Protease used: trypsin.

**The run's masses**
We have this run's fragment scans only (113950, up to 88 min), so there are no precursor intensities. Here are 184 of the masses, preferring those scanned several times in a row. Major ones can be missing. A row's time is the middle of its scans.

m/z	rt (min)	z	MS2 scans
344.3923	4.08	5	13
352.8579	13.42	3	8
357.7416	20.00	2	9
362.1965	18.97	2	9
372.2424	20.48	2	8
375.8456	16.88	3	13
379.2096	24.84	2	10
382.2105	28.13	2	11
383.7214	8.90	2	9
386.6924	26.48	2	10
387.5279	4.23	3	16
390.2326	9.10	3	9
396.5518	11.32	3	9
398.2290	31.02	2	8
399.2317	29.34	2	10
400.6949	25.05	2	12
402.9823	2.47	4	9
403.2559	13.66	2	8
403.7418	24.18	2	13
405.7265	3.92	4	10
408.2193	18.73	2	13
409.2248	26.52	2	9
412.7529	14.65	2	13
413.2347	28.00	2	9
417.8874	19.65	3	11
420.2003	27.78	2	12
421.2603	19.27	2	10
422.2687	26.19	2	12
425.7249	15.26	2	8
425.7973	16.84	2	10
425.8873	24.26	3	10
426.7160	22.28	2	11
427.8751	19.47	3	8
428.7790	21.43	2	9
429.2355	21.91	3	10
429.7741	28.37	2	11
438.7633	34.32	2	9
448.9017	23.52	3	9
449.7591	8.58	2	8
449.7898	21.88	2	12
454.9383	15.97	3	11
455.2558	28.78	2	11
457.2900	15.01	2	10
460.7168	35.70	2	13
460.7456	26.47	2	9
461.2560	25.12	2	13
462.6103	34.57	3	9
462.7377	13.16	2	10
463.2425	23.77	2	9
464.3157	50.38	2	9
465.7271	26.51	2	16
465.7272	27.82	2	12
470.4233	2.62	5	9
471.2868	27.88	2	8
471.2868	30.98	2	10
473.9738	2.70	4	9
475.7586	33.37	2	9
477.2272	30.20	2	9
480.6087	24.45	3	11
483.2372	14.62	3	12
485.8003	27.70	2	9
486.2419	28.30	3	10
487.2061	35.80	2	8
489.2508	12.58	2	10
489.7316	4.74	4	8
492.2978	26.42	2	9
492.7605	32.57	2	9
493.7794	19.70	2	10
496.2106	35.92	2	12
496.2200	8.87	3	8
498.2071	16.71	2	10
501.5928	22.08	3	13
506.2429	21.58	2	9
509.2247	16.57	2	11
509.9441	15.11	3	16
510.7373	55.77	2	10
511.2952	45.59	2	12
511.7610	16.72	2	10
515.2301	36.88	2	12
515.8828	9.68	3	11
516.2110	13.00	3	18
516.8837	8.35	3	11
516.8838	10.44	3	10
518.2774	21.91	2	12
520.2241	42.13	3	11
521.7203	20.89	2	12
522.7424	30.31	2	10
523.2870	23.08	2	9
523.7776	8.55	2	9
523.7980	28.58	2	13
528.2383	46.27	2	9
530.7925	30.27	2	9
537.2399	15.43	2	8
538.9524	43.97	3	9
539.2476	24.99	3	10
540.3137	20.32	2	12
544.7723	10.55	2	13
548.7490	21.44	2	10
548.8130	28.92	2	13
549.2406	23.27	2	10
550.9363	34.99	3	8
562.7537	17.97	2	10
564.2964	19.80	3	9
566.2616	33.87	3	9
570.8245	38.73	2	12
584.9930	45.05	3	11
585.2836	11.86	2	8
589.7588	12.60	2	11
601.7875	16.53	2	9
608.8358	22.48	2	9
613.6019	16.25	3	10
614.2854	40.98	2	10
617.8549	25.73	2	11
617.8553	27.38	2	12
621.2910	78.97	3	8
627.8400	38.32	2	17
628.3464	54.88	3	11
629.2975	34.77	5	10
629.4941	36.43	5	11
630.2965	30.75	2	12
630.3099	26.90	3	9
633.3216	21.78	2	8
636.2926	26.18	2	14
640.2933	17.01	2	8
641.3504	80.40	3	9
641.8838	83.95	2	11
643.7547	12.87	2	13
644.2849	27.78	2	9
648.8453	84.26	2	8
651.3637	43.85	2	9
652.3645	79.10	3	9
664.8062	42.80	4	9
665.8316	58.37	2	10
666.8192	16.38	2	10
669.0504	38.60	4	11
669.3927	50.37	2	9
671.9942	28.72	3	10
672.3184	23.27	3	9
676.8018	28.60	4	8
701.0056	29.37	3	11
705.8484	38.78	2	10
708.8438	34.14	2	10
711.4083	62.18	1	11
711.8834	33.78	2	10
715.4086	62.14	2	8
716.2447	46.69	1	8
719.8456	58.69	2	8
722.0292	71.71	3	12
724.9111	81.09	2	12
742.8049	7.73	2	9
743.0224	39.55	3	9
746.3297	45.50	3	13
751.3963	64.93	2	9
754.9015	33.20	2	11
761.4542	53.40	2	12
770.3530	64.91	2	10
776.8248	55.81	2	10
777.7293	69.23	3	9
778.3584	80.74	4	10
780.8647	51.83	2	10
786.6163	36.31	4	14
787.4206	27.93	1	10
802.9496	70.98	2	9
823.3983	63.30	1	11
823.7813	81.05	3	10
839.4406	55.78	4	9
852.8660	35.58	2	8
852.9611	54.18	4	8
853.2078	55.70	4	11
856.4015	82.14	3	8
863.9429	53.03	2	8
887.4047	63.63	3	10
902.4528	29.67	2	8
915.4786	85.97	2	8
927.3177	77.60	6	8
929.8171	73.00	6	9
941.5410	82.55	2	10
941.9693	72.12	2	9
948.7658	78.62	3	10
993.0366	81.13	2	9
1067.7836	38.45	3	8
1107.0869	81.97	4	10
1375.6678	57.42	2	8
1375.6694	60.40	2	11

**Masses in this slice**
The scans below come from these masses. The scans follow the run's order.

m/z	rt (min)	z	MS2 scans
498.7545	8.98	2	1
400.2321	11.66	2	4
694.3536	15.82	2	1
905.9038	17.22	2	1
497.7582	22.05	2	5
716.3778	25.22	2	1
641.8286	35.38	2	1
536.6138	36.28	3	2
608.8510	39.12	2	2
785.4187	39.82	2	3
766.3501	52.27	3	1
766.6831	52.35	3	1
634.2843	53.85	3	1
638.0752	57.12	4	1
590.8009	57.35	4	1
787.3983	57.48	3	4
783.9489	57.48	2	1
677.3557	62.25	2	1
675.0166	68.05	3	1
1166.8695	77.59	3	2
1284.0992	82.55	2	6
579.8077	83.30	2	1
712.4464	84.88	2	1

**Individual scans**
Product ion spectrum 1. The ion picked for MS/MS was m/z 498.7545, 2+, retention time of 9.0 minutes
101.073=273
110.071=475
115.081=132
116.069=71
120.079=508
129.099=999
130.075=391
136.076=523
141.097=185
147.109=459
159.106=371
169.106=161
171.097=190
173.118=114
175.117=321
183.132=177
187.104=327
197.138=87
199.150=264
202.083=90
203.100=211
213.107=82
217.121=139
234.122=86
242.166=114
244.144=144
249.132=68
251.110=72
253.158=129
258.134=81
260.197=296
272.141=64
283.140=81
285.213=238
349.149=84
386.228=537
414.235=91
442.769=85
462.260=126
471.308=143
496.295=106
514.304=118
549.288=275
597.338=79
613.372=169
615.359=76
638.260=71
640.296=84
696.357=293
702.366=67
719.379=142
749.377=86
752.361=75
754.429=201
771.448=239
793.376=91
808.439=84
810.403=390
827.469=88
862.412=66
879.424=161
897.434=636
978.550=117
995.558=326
Proposed sequence: VSNFSSDIK, probability 99%
Ion assignments:
101.073=273 n/a
110.071=475 n/a
115.081=132 n/a
116.069=71 n/a
120.079=508 imm. F
129.099=999 n/a
130.075=391 n/a
136.076=523 n/a
141.097=185 n/a
147.109=459 n/a
159.106=371 n/a
169.106=161 n/a
171.097=190 n/a
173.118=114 n/a
175.117=321 n/a
183.132=177 n/a
187.104=327 n/a
197.138=87 n/a
199.150=264 n/a
202.083=90 n/a
203.100=211 n/a
213.107=82 n/a
217.121=139 n/a
234.122=86 n/a
242.166=114 n/a
244.144=144 n/a
249.132=68 n/a
251.110=72 n/a
253.158=129 n/a
258.134=81 n/a
260.197=296 y2
272.141=64 n/a
283.140=81 b3-H2O
285.213=238 n/a
349.149=84 internal-SNF
386.228=537 n/a
414.235=91 n/a
442.769=85 n/a
462.260=126 y4
471.308=143 n/a
496.295=106 n/a
514.304=118 n/a
549.288=275 y5
597.338=79 n/a
613.372=169 n/a
615.359=76 n/a
638.260=71 n/a
640.296=84 n/a
696.357=293 y6
702.366=67 n/a
719.379=142 n/a
749.377=86 n/a
752.361=75 n/a
754.429=201 n/a
771.448=239 n/a
793.376=91 y7-NH3
808.439=84 n/a
810.403=390 y7
827.469=88 n/a
862.412=66 n/a
879.424=161 y8-H2O
897.434=636 y8
978.550=117 n/a
995.558=326 n/a

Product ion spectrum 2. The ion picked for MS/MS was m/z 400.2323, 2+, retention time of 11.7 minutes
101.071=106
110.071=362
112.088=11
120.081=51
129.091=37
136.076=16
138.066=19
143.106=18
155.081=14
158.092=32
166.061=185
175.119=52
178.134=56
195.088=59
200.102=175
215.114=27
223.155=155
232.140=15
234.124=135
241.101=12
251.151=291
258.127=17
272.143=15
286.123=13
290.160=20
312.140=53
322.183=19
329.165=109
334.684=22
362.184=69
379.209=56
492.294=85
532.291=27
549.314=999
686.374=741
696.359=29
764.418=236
Proposed sequence: LHGIFGR, probability 95%; LHGLFGR, probability 5%
These differ only by I and L, which have the same mass.
Ion assignments, taking the likeliest candidate:
101.071=106 n/a
110.071=362 imm. H
112.088=11 imm. R-NH3
120.081=51 imm. F
129.091=37 n/a
136.076=16 n/a
138.066=19 n/a
143.106=18 n/a
155.081=14 n/a
158.092=32 y1-NH3
166.061=185 n/a
175.119=52 y1
178.134=56 n/a
195.088=59 internal-HG
200.102=175 n/a
215.114=27 y2-NH3
223.155=155 a2
232.140=15 y2
234.124=135 n/a
241.101=12 n/a
251.151=291 b2
258.127=17 n/a
272.143=15 n/a
286.123=13 n/a
290.160=20 b3-H2O
312.140=53 n/a
322.183=19 n/a
329.165=109 n/a
334.684=22 n/a
362.184=69 y3-NH3
379.209=56 y3
492.294=85 y4
532.291=27 y5-NH3
549.314=999 y5
686.374=741 y6
696.359=29 n/a
764.418=236 n/a

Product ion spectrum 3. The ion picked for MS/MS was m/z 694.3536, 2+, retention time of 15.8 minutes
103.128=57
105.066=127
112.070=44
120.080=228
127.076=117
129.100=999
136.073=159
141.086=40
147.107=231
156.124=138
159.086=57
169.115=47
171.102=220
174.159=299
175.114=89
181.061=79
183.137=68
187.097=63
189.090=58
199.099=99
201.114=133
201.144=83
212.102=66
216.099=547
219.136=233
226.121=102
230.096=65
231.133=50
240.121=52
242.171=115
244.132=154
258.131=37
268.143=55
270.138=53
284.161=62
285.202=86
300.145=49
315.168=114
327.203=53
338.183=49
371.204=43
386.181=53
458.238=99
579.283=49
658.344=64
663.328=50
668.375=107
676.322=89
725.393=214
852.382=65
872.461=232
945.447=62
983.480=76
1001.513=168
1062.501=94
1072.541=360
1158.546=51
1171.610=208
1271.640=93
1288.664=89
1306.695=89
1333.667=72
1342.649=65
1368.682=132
Proposed sequence: SQVAEFGPLSSHK with an M+1 precursor, probability 99%
Ion assignments:
103.128=57 n/a
105.066=127 n/a
112.070=44 n/a
120.080=228 imm. F
127.076=117 n/a
129.100=999 n/a
136.073=159 n/a
141.086=40 n/a
147.107=231 n/a
156.124=138 n/a
159.086=57 n/a
169.115=47 n/a
171.102=220 n/a
174.159=299 n/a
175.114=89 n/a
181.061=79 n/a
183.137=68 n/a
187.097=63 n/a
189.090=58 n/a
199.099=99 n/a
201.114=133 n/a
201.144=83 n/a
212.102=66 n/a
216.099=547 b2
219.136=233 n/a
226.121=102 n/a
230.096=65 n/a
231.133=50 n/a
240.121=52 n/a
242.171=115 n/a
244.132=154 n/a
258.131=37 n/a
268.143=55 n/a
270.138=53 n/a
284.161=62 n/a
285.202=86 n/a
300.145=49 n/a
315.168=114 b3
327.203=53 n/a
338.183=49 n/a
371.204=43 y3
386.181=53 n/a
458.238=99 y4
579.283=49 n/a
658.344=64 n/a
663.328=50 n/a
668.375=107 y6
676.322=89 n/a
725.393=214 y7
852.382=65 n/a
872.461=232 y8
945.447=62 n/a
983.480=76 y9-H2O
1001.513=168 y9
1062.501=94 n/a
1072.541=360 y10
1158.546=51 n/a
1171.610=208 y11
1271.640=93 n/a
1288.664=89 n/a
1306.695=89 n/a
1333.667=72 n/a
1342.649=65 n/a
1368.682=132 n/a

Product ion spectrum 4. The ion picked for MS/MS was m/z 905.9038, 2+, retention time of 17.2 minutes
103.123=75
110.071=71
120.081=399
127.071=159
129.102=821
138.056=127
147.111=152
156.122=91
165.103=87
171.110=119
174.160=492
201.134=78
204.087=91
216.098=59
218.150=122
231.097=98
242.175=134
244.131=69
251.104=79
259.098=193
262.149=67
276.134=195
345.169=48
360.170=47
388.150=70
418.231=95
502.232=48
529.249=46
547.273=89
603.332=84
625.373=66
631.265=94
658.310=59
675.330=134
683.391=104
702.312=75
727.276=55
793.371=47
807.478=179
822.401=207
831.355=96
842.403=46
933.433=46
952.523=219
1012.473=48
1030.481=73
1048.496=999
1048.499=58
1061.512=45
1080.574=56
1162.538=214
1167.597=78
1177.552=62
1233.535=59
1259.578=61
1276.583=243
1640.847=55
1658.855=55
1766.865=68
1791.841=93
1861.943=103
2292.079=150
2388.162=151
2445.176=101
Proposed sequence: EEFQNNPEFQEAEAK with an M+1 precursor, probability 99%
Ion assignments:
103.123=75 n/a
110.071=71 n/a
120.081=399 imm. F
127.071=159 n/a
129.102=821 y1-H2O
138.056=127 n/a
147.111=152 y1
156.122=91 n/a
165.103=87 n/a
171.110=119 n/a
174.160=492 n/a
201.134=78 n/a
204.087=91 n/a
216.098=59 n/a
218.150=122 y2
231.097=98 a2
242.175=134 n/a
244.131=69 n/a
251.104=79 n/a
259.098=193 n/a
262.149=67 n/a
276.134=195 n/a
345.169=48 n/a
360.170=47 n/a
388.150=70 b3-H2O
418.231=95 y4
502.232=48 internal-PEFQ
529.249=46 n/a
547.273=89 y5
603.332=84 n/a
625.373=66 n/a
631.265=94 n/a
658.310=59 y6-NH3
675.330=134 y6
683.391=104 n/a
702.312=75 internal-PEFQEA
727.276=55 n/a
793.371=47 n/a
807.478=179 n/a
822.401=207 y7
831.355=96 n/a
842.403=46 n/a
933.433=46 y8-H2O
952.523=219 n/a
1012.473=48 n/a
1030.481=73 y9-H2O
1048.496=999 y9
1048.499=58 n/a
1061.512=45 n/a
1080.574=56 n/a
1162.538=214 y10
1167.597=78 n/a
1177.552=62 n/a
1233.535=59 n/a
1259.578=61 n/a
1276.583=243 y11
1640.847=55 n/a
1658.855=55 n/a
1766.865=68 n/a
1791.841=93 n/a
1861.943=103 n/a
2292.079=150 n/a
2388.162=151 n/a
2445.176=101 n/a

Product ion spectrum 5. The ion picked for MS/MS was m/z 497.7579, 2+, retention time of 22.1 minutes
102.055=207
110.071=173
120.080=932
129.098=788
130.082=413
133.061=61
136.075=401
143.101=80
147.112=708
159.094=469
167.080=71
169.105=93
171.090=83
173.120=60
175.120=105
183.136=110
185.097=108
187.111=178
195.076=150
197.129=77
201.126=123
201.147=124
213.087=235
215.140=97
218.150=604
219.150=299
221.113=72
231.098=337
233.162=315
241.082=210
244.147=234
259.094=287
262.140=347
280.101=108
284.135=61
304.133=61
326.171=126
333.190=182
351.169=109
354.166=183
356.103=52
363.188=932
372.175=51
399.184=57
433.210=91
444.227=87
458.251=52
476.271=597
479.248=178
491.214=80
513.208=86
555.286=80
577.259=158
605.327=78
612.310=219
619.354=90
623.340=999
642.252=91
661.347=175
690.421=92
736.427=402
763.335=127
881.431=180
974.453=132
Proposed sequence: EEIFITDK, probability 99%
Ion assignments:
102.055=207 a1
110.071=173 n/a
120.080=932 imm. F
129.098=788 n/a
130.082=413 n/a
133.061=61 n/a
136.075=401 n/a
143.101=80 n/a
147.112=708 y1
159.094=469 n/a
167.080=71 n/a
169.105=93 n/a
171.090=83 n/a
173.120=60 n/a
175.120=105 n/a
183.136=110 n/a
185.097=108 n/a
187.111=178 n/a
195.076=150 n/a
197.129=77 internal-IT-H2O
201.126=123 n/a
201.147=124 n/a
213.087=235 n/a
215.140=97 internal-IT
218.150=604 n/a
219.150=299 n/a
221.113=72 n/a
231.098=337 a2
233.162=315 n/a
241.082=210 b2-H2O
244.147=234 n/a
259.094=287 b2
262.140=347 y2
280.101=108 n/a
284.135=61 n/a
304.133=61 n/a
326.171=126 n/a
333.190=182 n/a
351.169=109 n/a
354.166=183 b3-H2O
356.103=52 n/a
363.188=932 y3
372.175=51 b3
399.184=57 n/a
433.210=91 n/a
444.227=87 n/a
458.251=52 n/a
476.271=597 y4
479.248=178 n/a
491.214=80 n/a
513.208=86 n/a
555.286=80 n/a
577.259=158 n/a
605.327=78 y5-H2O
612.310=219 n/a
619.354=90 n/a
623.340=999 y5
642.252=91 n/a
661.347=175 n/a
690.421=92 n/a
736.427=402 y6
763.335=127 n/a
881.431=180 n/a
974.453=132 n/a

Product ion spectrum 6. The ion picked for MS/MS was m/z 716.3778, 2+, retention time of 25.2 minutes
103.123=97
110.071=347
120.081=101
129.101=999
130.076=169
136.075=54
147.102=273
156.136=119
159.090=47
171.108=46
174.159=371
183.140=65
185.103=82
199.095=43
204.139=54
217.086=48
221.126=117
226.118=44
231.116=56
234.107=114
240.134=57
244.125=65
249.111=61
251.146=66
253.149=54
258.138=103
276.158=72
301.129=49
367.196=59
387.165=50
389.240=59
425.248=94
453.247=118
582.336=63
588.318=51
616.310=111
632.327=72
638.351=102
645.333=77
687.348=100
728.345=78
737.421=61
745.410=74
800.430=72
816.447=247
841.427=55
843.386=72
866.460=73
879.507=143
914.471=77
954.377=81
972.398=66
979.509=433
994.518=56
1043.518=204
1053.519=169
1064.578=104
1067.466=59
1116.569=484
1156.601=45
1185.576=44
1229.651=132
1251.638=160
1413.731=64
Proposed sequence: TTLHYALNELEK, probability 99%
Ion assignments:
103.123=97 n/a
110.071=347 imm. H
120.081=101 n/a
129.101=999 y1-H2O
130.076=169 n/a
136.075=54 imm. Y
147.102=273 n/a
156.136=119 n/a
159.090=47 n/a
171.108=46 n/a
174.159=371 n/a
183.140=65 n/a
185.103=82 n/a
199.095=43 n/a
204.139=54 n/a
217.086=48 n/a
221.126=117 n/a
226.118=44 n/a
231.116=56 n/a
234.107=114 n/a
240.134=57 n/a
244.125=65 n/a
249.111=61 n/a
251.146=66 n/a
253.149=54 n/a
258.138=103 n/a
276.158=72 y2
301.129=49 n/a
367.196=59 n/a
387.165=50 n/a
389.240=59 y3
425.248=94 a4
453.247=118 b4
582.336=63 n/a
588.318=51 a5
616.310=111 b5
632.327=72 y5
638.351=102 n/a
645.333=77 n/a
687.348=100 b6
728.345=78 n/a
737.421=61 n/a
745.410=74 y6
800.430=72 b7
816.447=247 y7
841.427=55 n/a
843.386=72 n/a
866.460=73 n/a
879.507=143 n/a
914.471=77 b8
954.377=81 n/a
972.398=66 n/a
979.509=433 y8
994.518=56 n/a
1043.518=204 b9
1053.519=169 n/a
1064.578=104 n/a
1067.466=59 n/a
1116.569=484 y9
1156.601=45 b10
1185.576=44 n/a
1229.651=132 y10
1251.638=160 n/a
1413.731=64 n/a

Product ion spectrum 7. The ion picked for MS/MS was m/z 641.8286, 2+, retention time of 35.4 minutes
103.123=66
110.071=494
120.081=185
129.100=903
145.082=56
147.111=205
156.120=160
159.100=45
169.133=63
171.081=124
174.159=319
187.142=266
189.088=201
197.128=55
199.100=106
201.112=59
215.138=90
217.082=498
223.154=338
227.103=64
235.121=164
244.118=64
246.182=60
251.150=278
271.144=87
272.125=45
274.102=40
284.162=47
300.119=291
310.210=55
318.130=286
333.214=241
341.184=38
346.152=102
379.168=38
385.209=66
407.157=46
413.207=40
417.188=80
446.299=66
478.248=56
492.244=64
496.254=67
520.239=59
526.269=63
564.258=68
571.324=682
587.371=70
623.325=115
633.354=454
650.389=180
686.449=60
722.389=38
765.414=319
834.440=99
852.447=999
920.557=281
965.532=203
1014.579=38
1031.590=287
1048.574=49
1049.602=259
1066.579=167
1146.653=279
Proposed sequence: TDTLSN(deam)GFISVK, probability 99%
Ion assignments:
103.123=66 n/a
110.071=494 n/a
120.081=185 imm. F
129.100=903 n/a
145.082=56 n/a
147.111=205 y1
156.120=160 n/a
159.100=45 n/a
169.133=63 n/a
171.081=124 n/a
174.159=319 n/a
187.142=266 n/a
189.088=201 a2
197.128=55 n/a
199.100=106 n/a
201.112=59 n/a
215.138=90 n/a
217.082=498 b2
223.154=338 n/a
227.103=64 n/a
235.121=164 n/a
244.118=64 n/a
246.182=60 y2
251.150=278 n/a
271.144=87 n/a
272.125=45 n/a
274.102=40 n/a
284.162=47 n/a
300.119=291 b3-H2O
310.210=55 n/a
318.130=286 b3
333.214=241 y3
341.184=38 n/a
346.152=102 n/a
379.168=38 n/a
385.209=66 n/a
407.157=46 internal-SN(deam)GF
413.207=40 b4-H2O
417.188=80 n/a
446.299=66 y4
478.248=56 n/a
492.244=64 n/a
496.254=67 n/a
520.239=59 n/a
526.269=63 n/a
564.258=68 n/a
571.324=682 n/a
587.371=70 n/a
623.325=115 n/a
633.354=454 n/a
650.389=180 y6
686.449=60 n/a
722.389=38 n/a
765.414=319 y7
834.440=99 y8-H2O
852.447=999 y8
920.557=281 n/a
965.532=203 y9
1014.579=38 n/a
1031.590=287 n/a
1048.574=49 y10-H2O
1049.602=259 n/a
1066.579=167 y10
1146.653=279 n/a

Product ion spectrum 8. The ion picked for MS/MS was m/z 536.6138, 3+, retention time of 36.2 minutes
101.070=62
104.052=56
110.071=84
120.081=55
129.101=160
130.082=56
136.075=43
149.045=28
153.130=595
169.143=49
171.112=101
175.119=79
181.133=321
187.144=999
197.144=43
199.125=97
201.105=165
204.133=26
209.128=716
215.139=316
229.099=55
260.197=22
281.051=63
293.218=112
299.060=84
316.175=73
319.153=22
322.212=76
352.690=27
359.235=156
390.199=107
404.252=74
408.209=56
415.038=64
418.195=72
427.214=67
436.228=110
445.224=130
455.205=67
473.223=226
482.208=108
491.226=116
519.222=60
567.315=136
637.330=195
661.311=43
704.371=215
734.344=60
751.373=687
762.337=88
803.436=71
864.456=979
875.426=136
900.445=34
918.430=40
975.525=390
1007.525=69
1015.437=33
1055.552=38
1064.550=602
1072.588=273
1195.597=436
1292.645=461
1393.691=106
Proposed sequence: TITPMGGFVHYGSIK, probability 99%
Ion assignments:
101.070=62 n/a
104.052=56 imm. M
110.071=84 imm. H
120.081=55 imm. F
129.101=160 y1-H2O
130.082=56 n/a
136.075=43 imm. Y
149.045=28 n/a
153.130=595 n/a
169.143=49 n/a
171.112=101 n/a
175.119=79 n/a
181.133=321 n/a
187.144=999 a2
197.144=43 n/a
199.125=97 n/a
201.105=165 n/a
204.133=26 n/a
209.128=716 n/a
215.139=316 b2
229.099=55 n/a
260.197=22 y2
281.051=63 n/a
293.218=112 n/a
299.060=84 n/a
316.175=73 n/a
319.153=22 n/a
322.212=76 n/a
352.690=27 y6 2+
359.235=156 n/a
390.199=107 n/a
404.252=74 y4
408.209=56 n/a
415.038=64 n/a
418.195=72 n/a
427.214=67 n/a
436.228=110 n/a
445.224=130 n/a
455.205=67 n/a
473.223=226 n/a
482.208=108 n/a
491.226=116 n/a
519.222=60 n/a
567.315=136 y5
637.330=195 n/a
661.311=43 n/a
704.371=215 y6
734.344=60 n/a
751.373=687 n/a
762.337=88 n/a
803.436=71 y7
864.456=979 n/a
875.426=136 n/a
900.445=34 n/a
918.430=40 n/a
975.525=390 n/a
1007.525=69 y9
1015.437=33 n/a
1055.552=38 n/a
1064.550=602 y10
1072.588=273 n/a
1195.597=436 y11
1292.645=461 y12
1393.691=106 y13

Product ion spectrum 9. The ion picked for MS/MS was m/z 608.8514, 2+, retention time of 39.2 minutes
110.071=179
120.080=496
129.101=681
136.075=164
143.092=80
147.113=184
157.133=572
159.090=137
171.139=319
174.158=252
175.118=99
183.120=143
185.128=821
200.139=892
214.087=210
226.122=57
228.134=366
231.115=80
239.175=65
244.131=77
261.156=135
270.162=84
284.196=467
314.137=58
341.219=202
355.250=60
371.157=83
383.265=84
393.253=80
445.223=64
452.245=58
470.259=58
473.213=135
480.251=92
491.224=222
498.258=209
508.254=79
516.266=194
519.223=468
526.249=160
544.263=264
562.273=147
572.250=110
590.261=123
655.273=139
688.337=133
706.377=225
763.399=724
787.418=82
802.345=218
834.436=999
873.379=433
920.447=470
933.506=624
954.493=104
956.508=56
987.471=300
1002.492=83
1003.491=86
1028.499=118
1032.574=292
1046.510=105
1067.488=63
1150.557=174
Proposed sequence: AIVVAGPTDFVK, probability 99%
Ion assignments:
110.071=179 n/a
120.080=496 imm. F
129.101=681 y1-H2O
136.075=164 n/a
143.092=80 n/a
147.113=184 y1
157.133=572 a2
159.090=137 n/a
171.139=319 n/a
174.158=252 n/a
175.118=99 n/a
183.120=143 n/a
185.128=821 b2
200.139=892 n/a
214.087=210 n/a
226.122=57 n/a
228.134=366 internal-VAG
231.115=80 n/a
239.175=65 n/a
244.131=77 n/a
261.156=135 n/a
270.162=84 n/a
284.196=467 b3
314.137=58 internal-PTD
341.219=202 n/a
355.250=60 n/a
371.157=83 internal-GPTD
383.265=84 b4
393.253=80 y3
445.223=64 n/a
452.245=58 n/a
470.259=58 n/a
473.213=135 n/a
480.251=92 n/a
491.224=222 n/a
498.258=209 n/a
508.254=79 n/a
516.266=194 n/a
519.223=468 n/a
526.249=160 n/a
544.263=264 n/a
562.273=147 n/a
572.250=110 n/a
590.261=123 n/a
655.273=139 n/a
688.337=133 n/a
706.377=225 y6
763.399=724 y7
787.418=82 n/a
802.345=218 n/a
834.436=999 y8
873.379=433 n/a
920.447=470 n/a
933.506=624 y9
954.493=104 n/a
956.508=56 n/a
987.471=300 n/a
1002.492=83 n/a
1003.491=86 n/a
1028.499=118 n/a
1032.574=292 y10
1046.510=105 n/a
1067.488=63 n/a
1150.557=174 n/a

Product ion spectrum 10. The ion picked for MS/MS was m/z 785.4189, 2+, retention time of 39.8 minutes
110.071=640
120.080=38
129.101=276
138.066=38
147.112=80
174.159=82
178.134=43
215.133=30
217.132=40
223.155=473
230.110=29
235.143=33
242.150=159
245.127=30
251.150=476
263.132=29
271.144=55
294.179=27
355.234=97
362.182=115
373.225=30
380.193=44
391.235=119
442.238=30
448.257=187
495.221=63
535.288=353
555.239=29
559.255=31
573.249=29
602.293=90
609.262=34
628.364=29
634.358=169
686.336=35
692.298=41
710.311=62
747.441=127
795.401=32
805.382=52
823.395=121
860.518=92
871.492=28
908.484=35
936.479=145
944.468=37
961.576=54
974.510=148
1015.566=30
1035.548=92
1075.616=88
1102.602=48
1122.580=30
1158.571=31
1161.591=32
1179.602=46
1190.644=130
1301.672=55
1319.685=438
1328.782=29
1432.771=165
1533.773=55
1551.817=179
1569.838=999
Proposed sequence: HLEDNTLLVSGPFK, probability 99%
Ion assignments:
110.071=640 imm. H
120.080=38 imm. F
129.101=276 y1-H2O
138.066=38 n/a
147.112=80 y1
174.159=82 n/a
178.134=43 n/a
215.133=30 n/a
217.132=40 internal-PF-CO
223.155=473 a2
230.110=29 n/a
235.143=33 n/a
242.150=159 n/a
245.127=30 internal-PF
251.150=476 b2
263.132=29 n/a
271.144=55 n/a
294.179=27 y2
355.234=97 n/a
362.182=115 b3-H2O
373.225=30 y3-H2O
380.193=44 b3
391.235=119 y3
442.238=30 n/a
448.257=187 y4
495.221=63 b4
535.288=353 y5
555.239=29 n/a
559.255=31 n/a
573.249=29 n/a
602.293=90 n/a
609.262=34 b5
628.364=29 n/a
634.358=169 y6
686.336=35 n/a
692.298=41 b6-H2O
710.311=62 b6
747.441=127 y7
795.401=32 a7
805.382=52 b7-H2O
823.395=121 b7
860.518=92 y8
871.492=28 n/a
908.484=35 a8
936.479=145 b8
944.468=37 n/a
961.576=54 y9
974.510=148 n/a
1015.566=30 n/a
1035.548=92 b9
1075.616=88 y10
1102.602=48 n/a
1122.580=30 b10
1158.571=31 n/a
1161.591=32 b11-H2O
1179.602=46 b11
1190.644=130 y11
1301.672=55 y12-H2O
1319.685=438 y12
1328.782=29 n/a
1432.771=165 y13
1533.773=55 n/a
1551.817=179 n/a
1569.838=999 precursor

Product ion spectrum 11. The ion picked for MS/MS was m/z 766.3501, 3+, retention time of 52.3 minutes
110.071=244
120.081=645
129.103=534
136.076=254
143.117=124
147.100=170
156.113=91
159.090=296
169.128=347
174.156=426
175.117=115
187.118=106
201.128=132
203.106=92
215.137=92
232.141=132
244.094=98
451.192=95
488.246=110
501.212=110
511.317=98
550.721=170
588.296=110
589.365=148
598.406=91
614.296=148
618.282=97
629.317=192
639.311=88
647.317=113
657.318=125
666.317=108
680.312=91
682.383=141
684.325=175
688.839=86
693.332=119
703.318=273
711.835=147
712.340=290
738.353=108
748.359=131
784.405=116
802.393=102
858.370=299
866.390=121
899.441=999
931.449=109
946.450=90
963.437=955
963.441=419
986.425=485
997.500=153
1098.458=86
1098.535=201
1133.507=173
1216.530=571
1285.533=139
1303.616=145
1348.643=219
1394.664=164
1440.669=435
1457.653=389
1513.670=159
Proposed sequence: DTFHLDEQFTVPVDM(ox)MQAR with an M+1 precursor, probability 45%; DTFHLDEQFTVPVDMM(ox)QAR with an M+1 precursor, probability 40%
Too few site-determining ions to place the modification firmly.
Ion assignments, taking the likeliest candidate:
110.071=244 imm. H
120.081=645 imm. F
129.103=534 n/a
136.076=254 n/a
143.117=124 n/a
147.100=170 n/a
156.113=91 n/a
159.090=296 n/a
169.128=347 n/a
174.156=426 n/a
175.117=115 y1
187.118=106 n/a
201.128=132 n/a
203.106=92 n/a
215.137=92 n/a
232.141=132 n/a
244.094=98 n/a
451.192=95 n/a
488.246=110 n/a
501.212=110 b4
511.317=98 n/a
550.721=170 n/a
588.296=110 y5-CH4SO
589.365=148 n/a
598.406=91 n/a
614.296=148 b5
618.282=97 n/a
629.317=192 n/a
639.311=88 n/a
647.317=113 n/a
657.318=125 n/a
666.317=108 n/a
680.312=91 n/a
682.383=141 n/a
684.325=175 n/a
688.839=86 n/a
693.332=119 n/a
703.318=273 y6-CH4SO
711.835=147 n/a
712.340=290 n/a
738.353=108 n/a
748.359=131 n/a
784.405=116 n/a
802.393=102 y7-CH4SO
858.370=299 b7
866.390=121 y7
899.441=999 y8-CH4SO
931.449=109 n/a
946.450=90 n/a
963.437=955 y8
963.441=419 n/a
986.425=485 b8
997.500=153 n/a
1098.458=86 n/a
1098.535=201 n/a
1133.507=173 b9
1216.530=571 b10-H2O
1285.533=139 n/a
1303.616=145 n/a
1348.643=219 n/a
1394.664=164 n/a
1440.669=435 n/a
1457.653=389 n/a
1513.670=159 n/a

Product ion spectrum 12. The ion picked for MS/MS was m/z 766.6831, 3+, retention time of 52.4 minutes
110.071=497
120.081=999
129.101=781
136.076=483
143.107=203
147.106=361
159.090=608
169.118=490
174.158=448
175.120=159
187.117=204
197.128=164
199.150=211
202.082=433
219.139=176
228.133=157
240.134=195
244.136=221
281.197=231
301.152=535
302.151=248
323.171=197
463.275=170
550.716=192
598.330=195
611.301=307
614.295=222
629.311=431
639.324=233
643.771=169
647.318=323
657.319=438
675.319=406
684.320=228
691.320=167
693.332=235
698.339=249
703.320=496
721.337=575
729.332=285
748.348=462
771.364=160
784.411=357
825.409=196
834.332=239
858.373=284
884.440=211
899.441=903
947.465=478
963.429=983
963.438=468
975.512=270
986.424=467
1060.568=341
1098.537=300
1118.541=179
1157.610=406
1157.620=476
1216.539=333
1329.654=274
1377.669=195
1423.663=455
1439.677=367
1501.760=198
Proposed sequence: DTFHLDEQFTVPVDM(ox)MQAR with an M+2 precursor, probability 40%; DTFHLDEQFTVPVDMM(ox)QAR with an M+2 precursor, probability 35%
Too few site-determining ions to place the modification firmly.
Ion assignments, taking the likeliest candidate:
110.071=497 imm. H
120.081=999 imm. F
129.101=781 n/a
136.076=483 n/a
143.107=203 n/a
147.106=361 n/a
159.090=608 n/a
169.118=490 n/a
174.158=448 n/a
175.120=159 y1
187.117=204 n/a
197.128=164 n/a
199.150=211 n/a
202.082=433 n/a
219.139=176 n/a
228.133=157 n/a
240.134=195 n/a
244.136=221 n/a
281.197=231 n/a
301.152=535 n/a
302.151=248 n/a
323.171=197 n/a
463.275=170 n/a
550.716=192 n/a
598.330=195 n/a
611.301=307 n/a
614.295=222 b5
629.311=431 n/a
639.324=233 n/a
643.771=169 n/a
647.318=323 n/a
657.319=438 n/a
675.319=406 n/a
684.320=228 n/a
691.320=167 n/a
693.332=235 n/a
698.339=249 n/a
703.320=496 y6-CH4SO
721.337=575 n/a
729.332=285 b6
748.348=462 n/a
771.364=160 n/a
784.411=357 n/a
825.409=196 n/a
834.332=239 n/a
858.373=284 b7
884.440=211 n/a
899.441=903 y8-CH4SO
947.465=478 n/a
963.429=983 n/a
963.438=468 y8
975.512=270 n/a
986.424=467 b8
1060.568=341 n/a
1098.537=300 n/a
1118.541=179 n/a
1157.610=406 n/a
1157.620=476 n/a
1216.539=333 b10-H2O
1329.654=274 n/a
1377.669=195 n/a
1423.663=455 n/a
1439.677=367 n/a
1501.760=198 n/a

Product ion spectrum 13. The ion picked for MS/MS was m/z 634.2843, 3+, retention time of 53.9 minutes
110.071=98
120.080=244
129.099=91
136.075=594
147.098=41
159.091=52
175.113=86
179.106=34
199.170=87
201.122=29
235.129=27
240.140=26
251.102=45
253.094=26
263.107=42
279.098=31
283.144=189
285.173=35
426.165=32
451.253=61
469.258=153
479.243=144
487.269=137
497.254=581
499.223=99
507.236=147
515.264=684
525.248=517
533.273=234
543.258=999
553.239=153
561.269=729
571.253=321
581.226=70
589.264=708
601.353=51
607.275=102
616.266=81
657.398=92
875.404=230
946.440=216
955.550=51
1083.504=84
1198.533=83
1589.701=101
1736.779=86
Proposed sequence: YFDYLDHAGGFFYER with an M+1 precursor, probability 85%
Ion assignments:
110.071=98 imm. H
120.080=244 imm. F
129.099=91 n/a
136.075=594 imm. Y
147.098=41 n/a
159.091=52 n/a
175.113=86 n/a
179.106=34 n/a
199.170=87 n/a
201.122=29 n/a
235.129=27 n/a
240.140=26 n/a
251.102=45 n/a
253.094=26 n/a
263.107=42 n/a
279.098=31 n/a
283.144=189 a2
285.173=35 n/a
426.165=32 b3
451.253=61 n/a
469.258=153 n/a
479.243=144 n/a
487.269=137 n/a
497.254=581 n/a
499.223=99 n/a
507.236=147 n/a
515.264=684 n/a
525.248=517 n/a
533.273=234 n/a
543.258=999 n/a
553.239=153 n/a
561.269=729 n/a
571.253=321 n/a
581.226=70 n/a
589.264=708 n/a
601.353=51 n/a
607.275=102 n/a
616.266=81 n/a
657.398=92 n/a
875.404=230 y7
946.440=216 y8
955.550=51 n/a
1083.504=84 y9
1198.533=83 y10
1589.701=101 y13
1736.779=86 y14

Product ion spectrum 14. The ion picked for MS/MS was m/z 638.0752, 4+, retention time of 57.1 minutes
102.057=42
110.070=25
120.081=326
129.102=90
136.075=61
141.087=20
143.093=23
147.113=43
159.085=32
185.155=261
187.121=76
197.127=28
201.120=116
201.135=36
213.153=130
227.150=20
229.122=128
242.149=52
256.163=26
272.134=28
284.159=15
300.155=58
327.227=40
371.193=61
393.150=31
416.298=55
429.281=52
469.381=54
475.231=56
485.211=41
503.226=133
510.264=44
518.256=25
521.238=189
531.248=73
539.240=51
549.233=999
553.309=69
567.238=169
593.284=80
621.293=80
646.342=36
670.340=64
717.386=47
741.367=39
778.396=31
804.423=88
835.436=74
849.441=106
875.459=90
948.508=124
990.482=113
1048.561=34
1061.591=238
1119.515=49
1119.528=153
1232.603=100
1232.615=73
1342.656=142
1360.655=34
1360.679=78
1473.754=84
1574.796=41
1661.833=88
Proposed sequence: VEAALADAFSTLQIEDASADDLRK, probability 99%
Ion assignments:
102.057=42 n/a
110.070=25 n/a
120.081=326 imm. F
129.102=90 y1-H2O
136.075=61 n/a
141.087=20 n/a
143.093=23 n/a
147.113=43 y1
159.085=32 n/a
185.155=261 n/a
187.121=76 n/a
197.127=28 n/a
201.120=116 a2
201.135=36 n/a
213.153=130 n/a
227.150=20 n/a
229.122=128 b2
242.149=52 n/a
256.163=26 internal-AAL
272.134=28 n/a
284.159=15 n/a
300.155=58 b3
327.227=40 n/a
371.193=61 b4
393.150=31 n/a
416.298=55 y3
429.281=52 n/a
469.381=54 n/a
475.231=56 n/a
485.211=41 n/a
503.226=133 n/a
510.264=44 n/a
518.256=25 n/a
521.238=189 n/a
531.248=73 n/a
539.240=51 n/a
549.233=999 n/a
553.309=69 n/a
567.238=169 n/a
593.284=80 n/a
621.293=80 n/a
646.342=36 y5
670.340=64 b7
717.386=47 y6
741.367=39 b8
778.396=31 n/a
804.423=88 y7
835.436=74 n/a
849.441=106 n/a
875.459=90 y8
948.508=124 n/a
990.482=113 y9
1048.561=34 n/a
1061.591=238 n/a
1119.515=49 n/a
1119.528=153 y10
1232.603=100 n/a
1232.615=73 y11
1342.656=142 y12-H2O
1360.655=34 n/a
1360.679=78 y12
1473.754=84 y13
1574.796=41 y14
1661.833=88 y15

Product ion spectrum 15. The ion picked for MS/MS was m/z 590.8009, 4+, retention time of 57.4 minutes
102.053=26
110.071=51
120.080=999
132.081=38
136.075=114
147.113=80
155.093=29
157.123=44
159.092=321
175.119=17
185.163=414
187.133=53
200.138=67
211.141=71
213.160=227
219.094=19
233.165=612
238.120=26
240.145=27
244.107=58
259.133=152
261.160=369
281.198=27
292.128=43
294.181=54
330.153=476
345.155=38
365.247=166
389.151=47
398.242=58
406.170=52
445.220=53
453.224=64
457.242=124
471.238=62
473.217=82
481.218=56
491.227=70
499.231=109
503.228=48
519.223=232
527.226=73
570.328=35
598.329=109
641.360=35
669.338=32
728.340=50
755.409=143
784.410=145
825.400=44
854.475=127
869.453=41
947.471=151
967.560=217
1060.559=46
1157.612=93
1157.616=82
Proposed sequence: QYNPAATIWGTPLYWGHAVSK, probability 90%
Ion assignments:
102.053=26 n/a
110.071=51 imm. H
120.080=999 n/a
132.081=38 n/a
136.075=114 imm. Y
147.113=80 y1
155.093=29 n/a
157.123=44 n/a
159.092=321 imm. W
175.119=17 n/a
185.163=414 n/a
187.133=53 n/a
200.138=67 n/a
211.141=71 n/a
213.160=227 n/a
219.094=19 n/a
233.165=612 n/a
238.120=26 n/a
240.145=27 n/a
244.107=58 n/a
259.133=152 n/a
261.160=369 n/a
281.198=27 n/a
292.128=43 b2
294.181=54 n/a
330.153=476 n/a
345.155=38 n/a
365.247=166 n/a
389.151=47 n/a
398.242=58 n/a
406.170=52 b3
445.220=53 n/a
453.224=64 n/a
457.242=124 n/a
471.238=62 n/a
473.217=82 n/a
481.218=56 n/a
491.227=70 n/a
499.231=109 n/a
503.228=48 b4
519.223=232 n/a
527.226=73 n/a
570.328=35 n/a
598.329=109 y6
641.360=35 n/a
669.338=32 n/a
728.340=50 b7-H2O
755.409=143 n/a
784.410=145 y7
825.400=44 n/a
854.475=127 n/a
869.453=41 n/a
947.471=151 y8
967.560=217 n/a
1060.559=46 y9
1157.612=93 y10
1157.616=82 n/a

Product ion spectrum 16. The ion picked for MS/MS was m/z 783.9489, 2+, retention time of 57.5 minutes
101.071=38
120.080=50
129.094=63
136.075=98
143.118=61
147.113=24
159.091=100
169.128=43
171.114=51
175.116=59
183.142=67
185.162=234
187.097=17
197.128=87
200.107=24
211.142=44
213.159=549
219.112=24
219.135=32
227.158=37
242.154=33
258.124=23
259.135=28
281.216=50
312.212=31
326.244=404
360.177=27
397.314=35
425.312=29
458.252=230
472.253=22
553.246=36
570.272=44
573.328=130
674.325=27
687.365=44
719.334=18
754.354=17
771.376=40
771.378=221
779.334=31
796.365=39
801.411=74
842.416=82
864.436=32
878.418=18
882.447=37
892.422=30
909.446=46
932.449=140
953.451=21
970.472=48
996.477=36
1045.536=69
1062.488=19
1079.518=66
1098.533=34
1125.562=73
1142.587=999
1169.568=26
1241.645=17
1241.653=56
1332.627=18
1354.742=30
Proposed sequence: VLLVPLMNNPELSK, probability 99%
Ion assignments:
101.071=38 n/a
120.080=50 n/a
129.094=63 n/a
136.075=98 n/a
143.118=61 n/a
147.113=24 y1
159.091=100 n/a
169.128=43 n/a
171.114=51 n/a
175.116=59 n/a
183.142=67 n/a
185.162=234 a2
187.097=17 n/a
197.128=87 internal-VP
200.107=24 n/a
211.142=44 n/a
213.159=549 b2
219.112=24 n/a
219.135=32 n/a
227.158=37 n/a
242.154=33 n/a
258.124=23 n/a
259.135=28 n/a
281.216=50 n/a
312.212=31 n/a
326.244=404 b3
360.177=27 n/a
397.314=35 a4
425.312=29 b4
458.252=230 n/a
472.253=22 n/a
553.246=36 n/a
570.272=44 internal-PLMNN
573.328=130 y5
674.325=27 n/a
687.365=44 y6
719.334=18 n/a
754.354=17 n/a
771.376=40 n/a
771.378=221 n/a
779.334=31 n/a
796.365=39 n/a
801.411=74 y7
842.416=82 n/a
864.436=32 n/a
878.418=18 n/a
882.447=37 n/a
892.422=30 n/a
909.446=46 n/a
932.449=140 y8
953.451=21 n/a
970.472=48 n/a
996.477=36 n/a
1045.536=69 y9
1062.488=19 n/a
1079.518=66 n/a
1098.533=34 n/a
1125.562=73 y10-NH3
1142.587=999 y10
1169.568=26 n/a
1241.645=17 n/a
1241.653=56 y11
1332.627=18 n/a
1354.742=30 y12

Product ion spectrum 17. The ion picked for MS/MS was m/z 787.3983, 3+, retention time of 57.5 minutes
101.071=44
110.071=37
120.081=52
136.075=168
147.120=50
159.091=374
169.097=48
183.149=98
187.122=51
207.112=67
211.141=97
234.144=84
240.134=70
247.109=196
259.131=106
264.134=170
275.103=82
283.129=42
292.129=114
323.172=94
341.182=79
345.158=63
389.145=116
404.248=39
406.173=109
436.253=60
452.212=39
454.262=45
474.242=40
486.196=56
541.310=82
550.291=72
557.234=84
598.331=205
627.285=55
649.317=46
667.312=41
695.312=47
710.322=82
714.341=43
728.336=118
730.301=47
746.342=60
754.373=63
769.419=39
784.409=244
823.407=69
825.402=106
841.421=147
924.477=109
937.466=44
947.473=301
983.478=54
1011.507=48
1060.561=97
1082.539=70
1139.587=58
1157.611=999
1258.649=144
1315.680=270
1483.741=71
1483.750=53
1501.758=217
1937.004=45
Same neutral mass as scan 15, at another charge and at about the same time. Recurring here: that scan's b2, b3, y6, y7, y8, y9 and y10.
Proposed sequence: QYNPAATIWGTPLYWGHAVSK, probability 99%
Ion assignments:
101.071=44 a1
110.071=37 imm. H
120.081=52 n/a
136.075=168 imm. Y
147.120=50 n/a
159.091=374 imm. W
169.097=48 internal-PA
183.149=98 n/a
187.122=51 n/a
207.112=67 n/a
211.141=97 n/a
234.144=84 y2
240.134=70 internal-PAA
247.109=196 n/a
259.131=106 n/a
264.134=170 a2
275.103=82 b2-NH3
283.129=42 n/a
292.129=114 b2
323.172=94 n/a
341.182=79 internal-PAAT
345.158=63 internal-WGT
389.145=116 b3-NH3
404.248=39 y4
406.173=109 b3
436.253=60 n/a
452.212=39 n/a
454.262=45 n/a
474.242=40 y8 2+
486.196=56 b4-NH3
541.310=82 y5
550.291=72 n/a
557.234=84 b5-NH3
598.331=205 y6
627.285=55 b6-H2O
649.317=46 n/a
667.312=41 n/a
695.312=47 n/a
710.322=82 n/a
714.341=43 n/a
728.336=118 b7-H2O
730.301=47 n/a
746.342=60 b7
754.373=63 internal-PLYWGH
769.419=39 n/a
784.409=244 y7
823.407=69 n/a
825.402=106 n/a
841.421=147 b8-H2O
924.477=109 n/a
937.466=44 n/a
947.473=301 y8
983.478=54 n/a
1011.507=48 n/a
1060.561=97 y9
1082.539=70 n/a
1139.587=58 y10-H2O
1157.611=999 y10
1258.649=144 y11
1315.680=270 y12
1483.741=71 n/a
1483.750=53 y13-H2O
1501.758=217 y13
1937.004=45 y18-H2O

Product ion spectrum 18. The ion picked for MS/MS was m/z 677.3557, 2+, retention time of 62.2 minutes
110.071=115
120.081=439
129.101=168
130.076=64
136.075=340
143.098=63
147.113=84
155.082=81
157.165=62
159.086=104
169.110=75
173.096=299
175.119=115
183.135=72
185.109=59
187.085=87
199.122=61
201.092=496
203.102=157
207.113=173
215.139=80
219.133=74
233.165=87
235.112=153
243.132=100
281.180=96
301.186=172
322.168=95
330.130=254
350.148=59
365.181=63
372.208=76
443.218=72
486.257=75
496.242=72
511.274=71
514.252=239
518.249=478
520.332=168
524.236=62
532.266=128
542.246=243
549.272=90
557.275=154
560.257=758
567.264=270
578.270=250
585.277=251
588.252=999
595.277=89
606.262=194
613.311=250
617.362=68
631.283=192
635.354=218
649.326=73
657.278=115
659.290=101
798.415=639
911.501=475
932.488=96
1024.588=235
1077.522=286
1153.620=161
Proposed sequence: AEELLYDVVFR, probability 99%
Ion assignments:
110.071=115 n/a
120.081=439 imm. F
129.101=168 n/a
130.076=64 n/a
136.075=340 imm. Y
143.098=63 n/a
147.113=84 n/a
155.082=81 n/a
157.165=62 n/a
159.086=104 n/a
169.110=75 n/a
173.096=299 n/a
175.119=115 y1
183.135=72 n/a
185.109=59 n/a
187.085=87 n/a
199.122=61 n/a
201.092=496 n/a
203.102=157 n/a
207.113=173 n/a
215.139=80 n/a
219.133=74 n/a
233.165=87 n/a
235.112=153 n/a
243.132=100 n/a
281.180=96 n/a
301.186=172 n/a
322.168=95 n/a
330.130=254 b3
350.148=59 n/a
365.181=63 n/a
372.208=76 n/a
443.218=72 b4
486.257=75 n/a
496.242=72 n/a
511.274=71 n/a
514.252=239 n/a
518.249=478 n/a
520.332=168 y4
524.236=62 n/a
532.266=128 n/a
542.246=243 n/a
549.272=90 n/a
557.275=154 n/a
560.257=758 n/a
567.264=270 n/a
578.270=250 n/a
585.277=251 n/a
588.252=999 n/a
595.277=89 n/a
606.262=194 n/a
613.311=250 n/a
617.362=68 n/a
631.283=192 n/a
635.354=218 y5
649.326=73 n/a
657.278=115 n/a
659.290=101 n/a
798.415=639 y6
911.501=475 y7
932.488=96 n/a
1024.588=235 y8
1077.522=286 n/a
1153.620=161 y9

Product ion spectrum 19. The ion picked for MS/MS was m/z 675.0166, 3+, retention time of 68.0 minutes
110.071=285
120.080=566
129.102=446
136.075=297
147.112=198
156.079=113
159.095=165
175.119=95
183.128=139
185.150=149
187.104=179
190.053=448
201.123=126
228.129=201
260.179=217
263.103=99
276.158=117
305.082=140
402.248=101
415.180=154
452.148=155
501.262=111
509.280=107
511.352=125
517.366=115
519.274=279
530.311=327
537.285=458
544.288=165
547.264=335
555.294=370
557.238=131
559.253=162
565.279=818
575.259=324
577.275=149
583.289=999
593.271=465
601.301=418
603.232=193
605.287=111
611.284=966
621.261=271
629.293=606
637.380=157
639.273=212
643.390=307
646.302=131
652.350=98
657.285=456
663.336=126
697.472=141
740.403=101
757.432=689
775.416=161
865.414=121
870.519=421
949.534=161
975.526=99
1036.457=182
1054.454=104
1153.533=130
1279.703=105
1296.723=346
Proposed sequence: (ac)-M(ox)DFFKPETVLNLQNIR, probability 99%
Ion assignments:
110.071=285 n/a
120.080=566 imm. F
129.102=446 n/a
136.075=297 n/a
147.112=198 n/a
156.079=113 n/a
159.095=165 n/a
175.119=95 y1
183.128=139 n/a
185.150=149 n/a
187.104=179 n/a
190.053=448 b1
201.123=126 n/a
228.129=201 n/a
260.179=217 n/a
263.103=99 n/a
276.158=117 n/a
305.082=140 b2
402.248=101 y3
415.180=154 n/a
452.148=155 b3
501.262=111 n/a
509.280=107 n/a
511.352=125 n/a
517.366=115 n/a
519.274=279 n/a
530.311=327 y4
537.285=458 n/a
544.288=165 n/a
547.264=335 n/a
555.294=370 n/a
557.238=131 n/a
559.253=162 n/a
565.279=818 n/a
575.259=324 n/a
577.275=149 b9 2+
583.289=999 n/a
593.271=465 n/a
601.301=418 n/a
603.232=193 n/a
605.287=111 n/a
611.284=966 n/a
621.261=271 n/a
629.293=606 n/a
637.380=157 n/a
639.273=212 n/a
643.390=307 y5
646.302=131 n/a
652.350=98 n/a
657.285=456 n/a
663.336=126 n/a
697.472=141 n/a
740.403=101 y6-NH3
757.432=689 y6
775.416=161 n/a
865.414=121 n/a
870.519=421 y7
949.534=161 n/a
975.526=99 n/a
1036.457=182 b8-H2O
1054.454=104 b8
1153.533=130 b9
1279.703=105 y11-NH3
1296.723=346 y11

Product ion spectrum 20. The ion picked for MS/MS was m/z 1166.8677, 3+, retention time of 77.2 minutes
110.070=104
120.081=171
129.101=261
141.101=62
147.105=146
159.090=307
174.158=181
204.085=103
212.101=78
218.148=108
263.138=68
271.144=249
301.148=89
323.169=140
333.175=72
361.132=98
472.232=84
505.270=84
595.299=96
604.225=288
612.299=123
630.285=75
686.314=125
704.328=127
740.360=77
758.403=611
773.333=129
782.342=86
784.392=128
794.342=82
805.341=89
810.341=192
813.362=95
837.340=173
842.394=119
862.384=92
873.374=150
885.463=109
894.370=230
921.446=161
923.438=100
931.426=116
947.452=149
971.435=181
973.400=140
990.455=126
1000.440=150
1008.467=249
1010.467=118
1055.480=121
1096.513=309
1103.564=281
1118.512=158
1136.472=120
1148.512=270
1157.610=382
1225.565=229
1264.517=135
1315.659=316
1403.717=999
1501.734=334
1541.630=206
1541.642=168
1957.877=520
Proposed sequence: no reliable match

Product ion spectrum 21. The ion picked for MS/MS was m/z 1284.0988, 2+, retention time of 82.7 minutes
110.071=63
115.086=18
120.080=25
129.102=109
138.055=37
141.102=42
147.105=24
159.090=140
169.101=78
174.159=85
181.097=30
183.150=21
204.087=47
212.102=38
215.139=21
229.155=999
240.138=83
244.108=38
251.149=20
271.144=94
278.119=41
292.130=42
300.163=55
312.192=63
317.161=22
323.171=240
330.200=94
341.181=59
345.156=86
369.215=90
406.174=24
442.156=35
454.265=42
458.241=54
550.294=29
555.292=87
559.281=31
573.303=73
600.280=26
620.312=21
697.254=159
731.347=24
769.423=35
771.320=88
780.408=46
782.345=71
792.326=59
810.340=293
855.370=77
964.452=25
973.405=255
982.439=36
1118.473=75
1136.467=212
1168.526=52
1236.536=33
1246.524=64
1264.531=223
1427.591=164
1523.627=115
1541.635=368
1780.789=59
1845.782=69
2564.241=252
Proposed sequence: EEDWHLYYQYNPAATIWGTPL, probability 99%
Ion assignments:
110.071=63 imm. H
115.086=18 n/a
120.080=25 n/a
129.102=109 n/a
138.055=37 n/a
141.102=42 n/a
147.105=24 n/a
159.090=140 imm. W
169.101=78 n/a
174.159=85 n/a
181.097=30 n/a
183.150=21 n/a
204.087=47 n/a
212.102=38 internal-NP
215.139=21 internal-TI
229.155=999 y2
240.138=83 n/a
244.108=38 internal-WG
251.149=20 internal-HL
271.144=94 n/a
278.119=41 n/a
292.130=42 internal-YQ
300.163=55 n/a
312.192=63 y3-H2O
317.161=22 n/a
323.171=240 n/a
330.200=94 y3
341.181=59 internal-PAAT
345.156=86 internal-WGT
369.215=90 y4-H2O
406.174=24 internal-QYN
442.156=35 n/a
454.265=42 internal-PAATI
458.241=54 internal-TIWG
550.294=29 n/a
555.292=87 y5-H2O
559.281=31 n/a
573.303=73 y5
600.280=26 n/a
620.312=21 n/a
697.254=159 b5
731.347=24 n/a
769.423=35 y7-H2O
771.320=88 b11 2+
780.408=46 n/a
782.345=71 a6
792.326=59 b6-H2O
810.340=293 b6
855.370=77 b13 2+
964.452=25 n/a
973.405=255 b7
982.439=36 n/a
1118.473=75 n/a
1136.467=212 b8
1168.526=52 n/a
1236.536=33 a9
1246.524=64 b9-H2O
1264.531=223 b9
1427.591=164 b10
1523.627=115 b11-H2O
1541.635=368 b11
1780.789=59 n/a
1845.782=69 n/a
2564.241=252 n/a

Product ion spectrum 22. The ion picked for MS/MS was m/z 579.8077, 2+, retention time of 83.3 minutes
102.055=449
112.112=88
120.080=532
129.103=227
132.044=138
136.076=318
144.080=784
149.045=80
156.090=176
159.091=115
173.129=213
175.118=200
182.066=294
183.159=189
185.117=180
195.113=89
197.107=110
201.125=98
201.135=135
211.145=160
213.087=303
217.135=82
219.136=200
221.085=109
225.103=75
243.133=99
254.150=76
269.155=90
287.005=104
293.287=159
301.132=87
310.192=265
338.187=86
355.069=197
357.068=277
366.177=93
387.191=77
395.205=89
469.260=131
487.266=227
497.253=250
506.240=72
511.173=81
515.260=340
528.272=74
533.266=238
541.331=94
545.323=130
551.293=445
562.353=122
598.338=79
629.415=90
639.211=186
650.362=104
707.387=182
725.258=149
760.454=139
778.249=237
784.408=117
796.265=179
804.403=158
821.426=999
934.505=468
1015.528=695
Proposed sequence: no reliable match

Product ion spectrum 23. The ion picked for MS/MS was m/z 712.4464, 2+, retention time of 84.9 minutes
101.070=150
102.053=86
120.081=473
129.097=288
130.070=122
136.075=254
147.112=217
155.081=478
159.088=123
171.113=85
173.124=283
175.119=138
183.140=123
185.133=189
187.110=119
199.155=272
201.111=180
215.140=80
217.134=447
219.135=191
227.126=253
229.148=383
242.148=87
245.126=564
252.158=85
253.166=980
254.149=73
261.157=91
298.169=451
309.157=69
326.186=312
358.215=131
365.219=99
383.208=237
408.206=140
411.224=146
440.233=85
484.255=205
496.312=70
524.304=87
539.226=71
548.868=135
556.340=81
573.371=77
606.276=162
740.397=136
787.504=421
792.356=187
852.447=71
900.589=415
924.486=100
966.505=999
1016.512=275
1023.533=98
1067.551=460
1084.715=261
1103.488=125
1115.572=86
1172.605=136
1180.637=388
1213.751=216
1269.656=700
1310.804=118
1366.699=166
Proposed sequence: IPEALITLLAITR, probability 90%
Ion assignments:
101.070=150 n/a
102.053=86 n/a
120.081=473 n/a
129.097=288 n/a
130.070=122 n/a
136.075=254 n/a
147.112=217 n/a
155.081=478 n/a
159.088=123 n/a
171.113=85 n/a
173.124=283 n/a
175.119=138 y1
183.140=123 n/a
185.133=189 n/a
187.110=119 n/a
199.155=272 n/a
201.111=180 n/a
215.140=80 n/a
217.134=447 n/a
219.135=191 n/a
227.126=253 n/a
229.148=383 n/a
242.148=87 n/a
245.126=564 n/a
252.158=85 n/a
253.166=980 n/a
254.149=73 n/a
261.157=91 n/a
298.169=451 n/a
309.157=69 n/a
326.186=312 n/a
358.215=131 n/a
365.219=99 n/a
383.208=237 n/a
408.206=140 n/a
411.224=146 b4
440.233=85 n/a
484.255=205 n/a
496.312=70 a5
524.304=87 b5
539.226=71 n/a
548.868=135 n/a
556.340=81 y5-NH3
573.371=77 y5
606.276=162 n/a
740.397=136 n/a
787.504=421 y7
792.356=187 n/a
852.447=71 n/a
900.589=415 y8
924.486=100 n/a
966.505=999 n/a
1016.512=275 n/a
1023.533=98 n/a
1067.551=460 n/a
1084.715=261 y10
1103.488=125 n/a
1115.572=86 n/a
1172.605=136 n/a
1180.637=388 n/a
1213.751=216 y11
1269.656=700 n/a
1310.804=118 y12
1366.699=166 n/a

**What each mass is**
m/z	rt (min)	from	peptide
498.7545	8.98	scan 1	VSNFSSDIK
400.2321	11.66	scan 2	LHGIFGR
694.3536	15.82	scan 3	SQVAEFGPLSSHK with an M+1 precursor
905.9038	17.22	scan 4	EEFQNNPEFQEAEAK with an M+1 precursor
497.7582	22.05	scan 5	EEIFITDK
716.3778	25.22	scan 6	TTLHYALNELEK
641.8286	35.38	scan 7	TDTLSN(deam)GFISVK
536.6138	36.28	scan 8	TITPMGGFVHYGSIK
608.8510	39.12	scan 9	AIVVAGPTDFVK
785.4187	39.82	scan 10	HLEDNTLLVSGPFK
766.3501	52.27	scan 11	DTFHLDEQFTVPVDM(ox)MQAR with an M+1 precursor (site uncertain)
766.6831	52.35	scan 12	DTFHLDEQFTVPVDM(ox)MQAR with an M+2 precursor (only a guess)
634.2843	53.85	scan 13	YFDYLDHAGGFFYER with an M+1 precursor
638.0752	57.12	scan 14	VEAALADAFSTLQIEDASADDLRK
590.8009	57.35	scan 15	QYNPAATIWGTPLYWGHAVSK
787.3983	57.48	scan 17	QYNPAATIWGTPLYWGHAVSK
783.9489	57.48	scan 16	VLLVPLMNNPELSK
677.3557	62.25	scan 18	AEELLYDVVFR
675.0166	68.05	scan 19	(ac)-M(ox)DFFKPETVLNLQNIR
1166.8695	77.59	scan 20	unlabelled
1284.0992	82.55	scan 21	EEDWHLYYQYNPAATIWGTPL
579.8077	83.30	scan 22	unlabelled
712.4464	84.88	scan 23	IPEALITLLAITR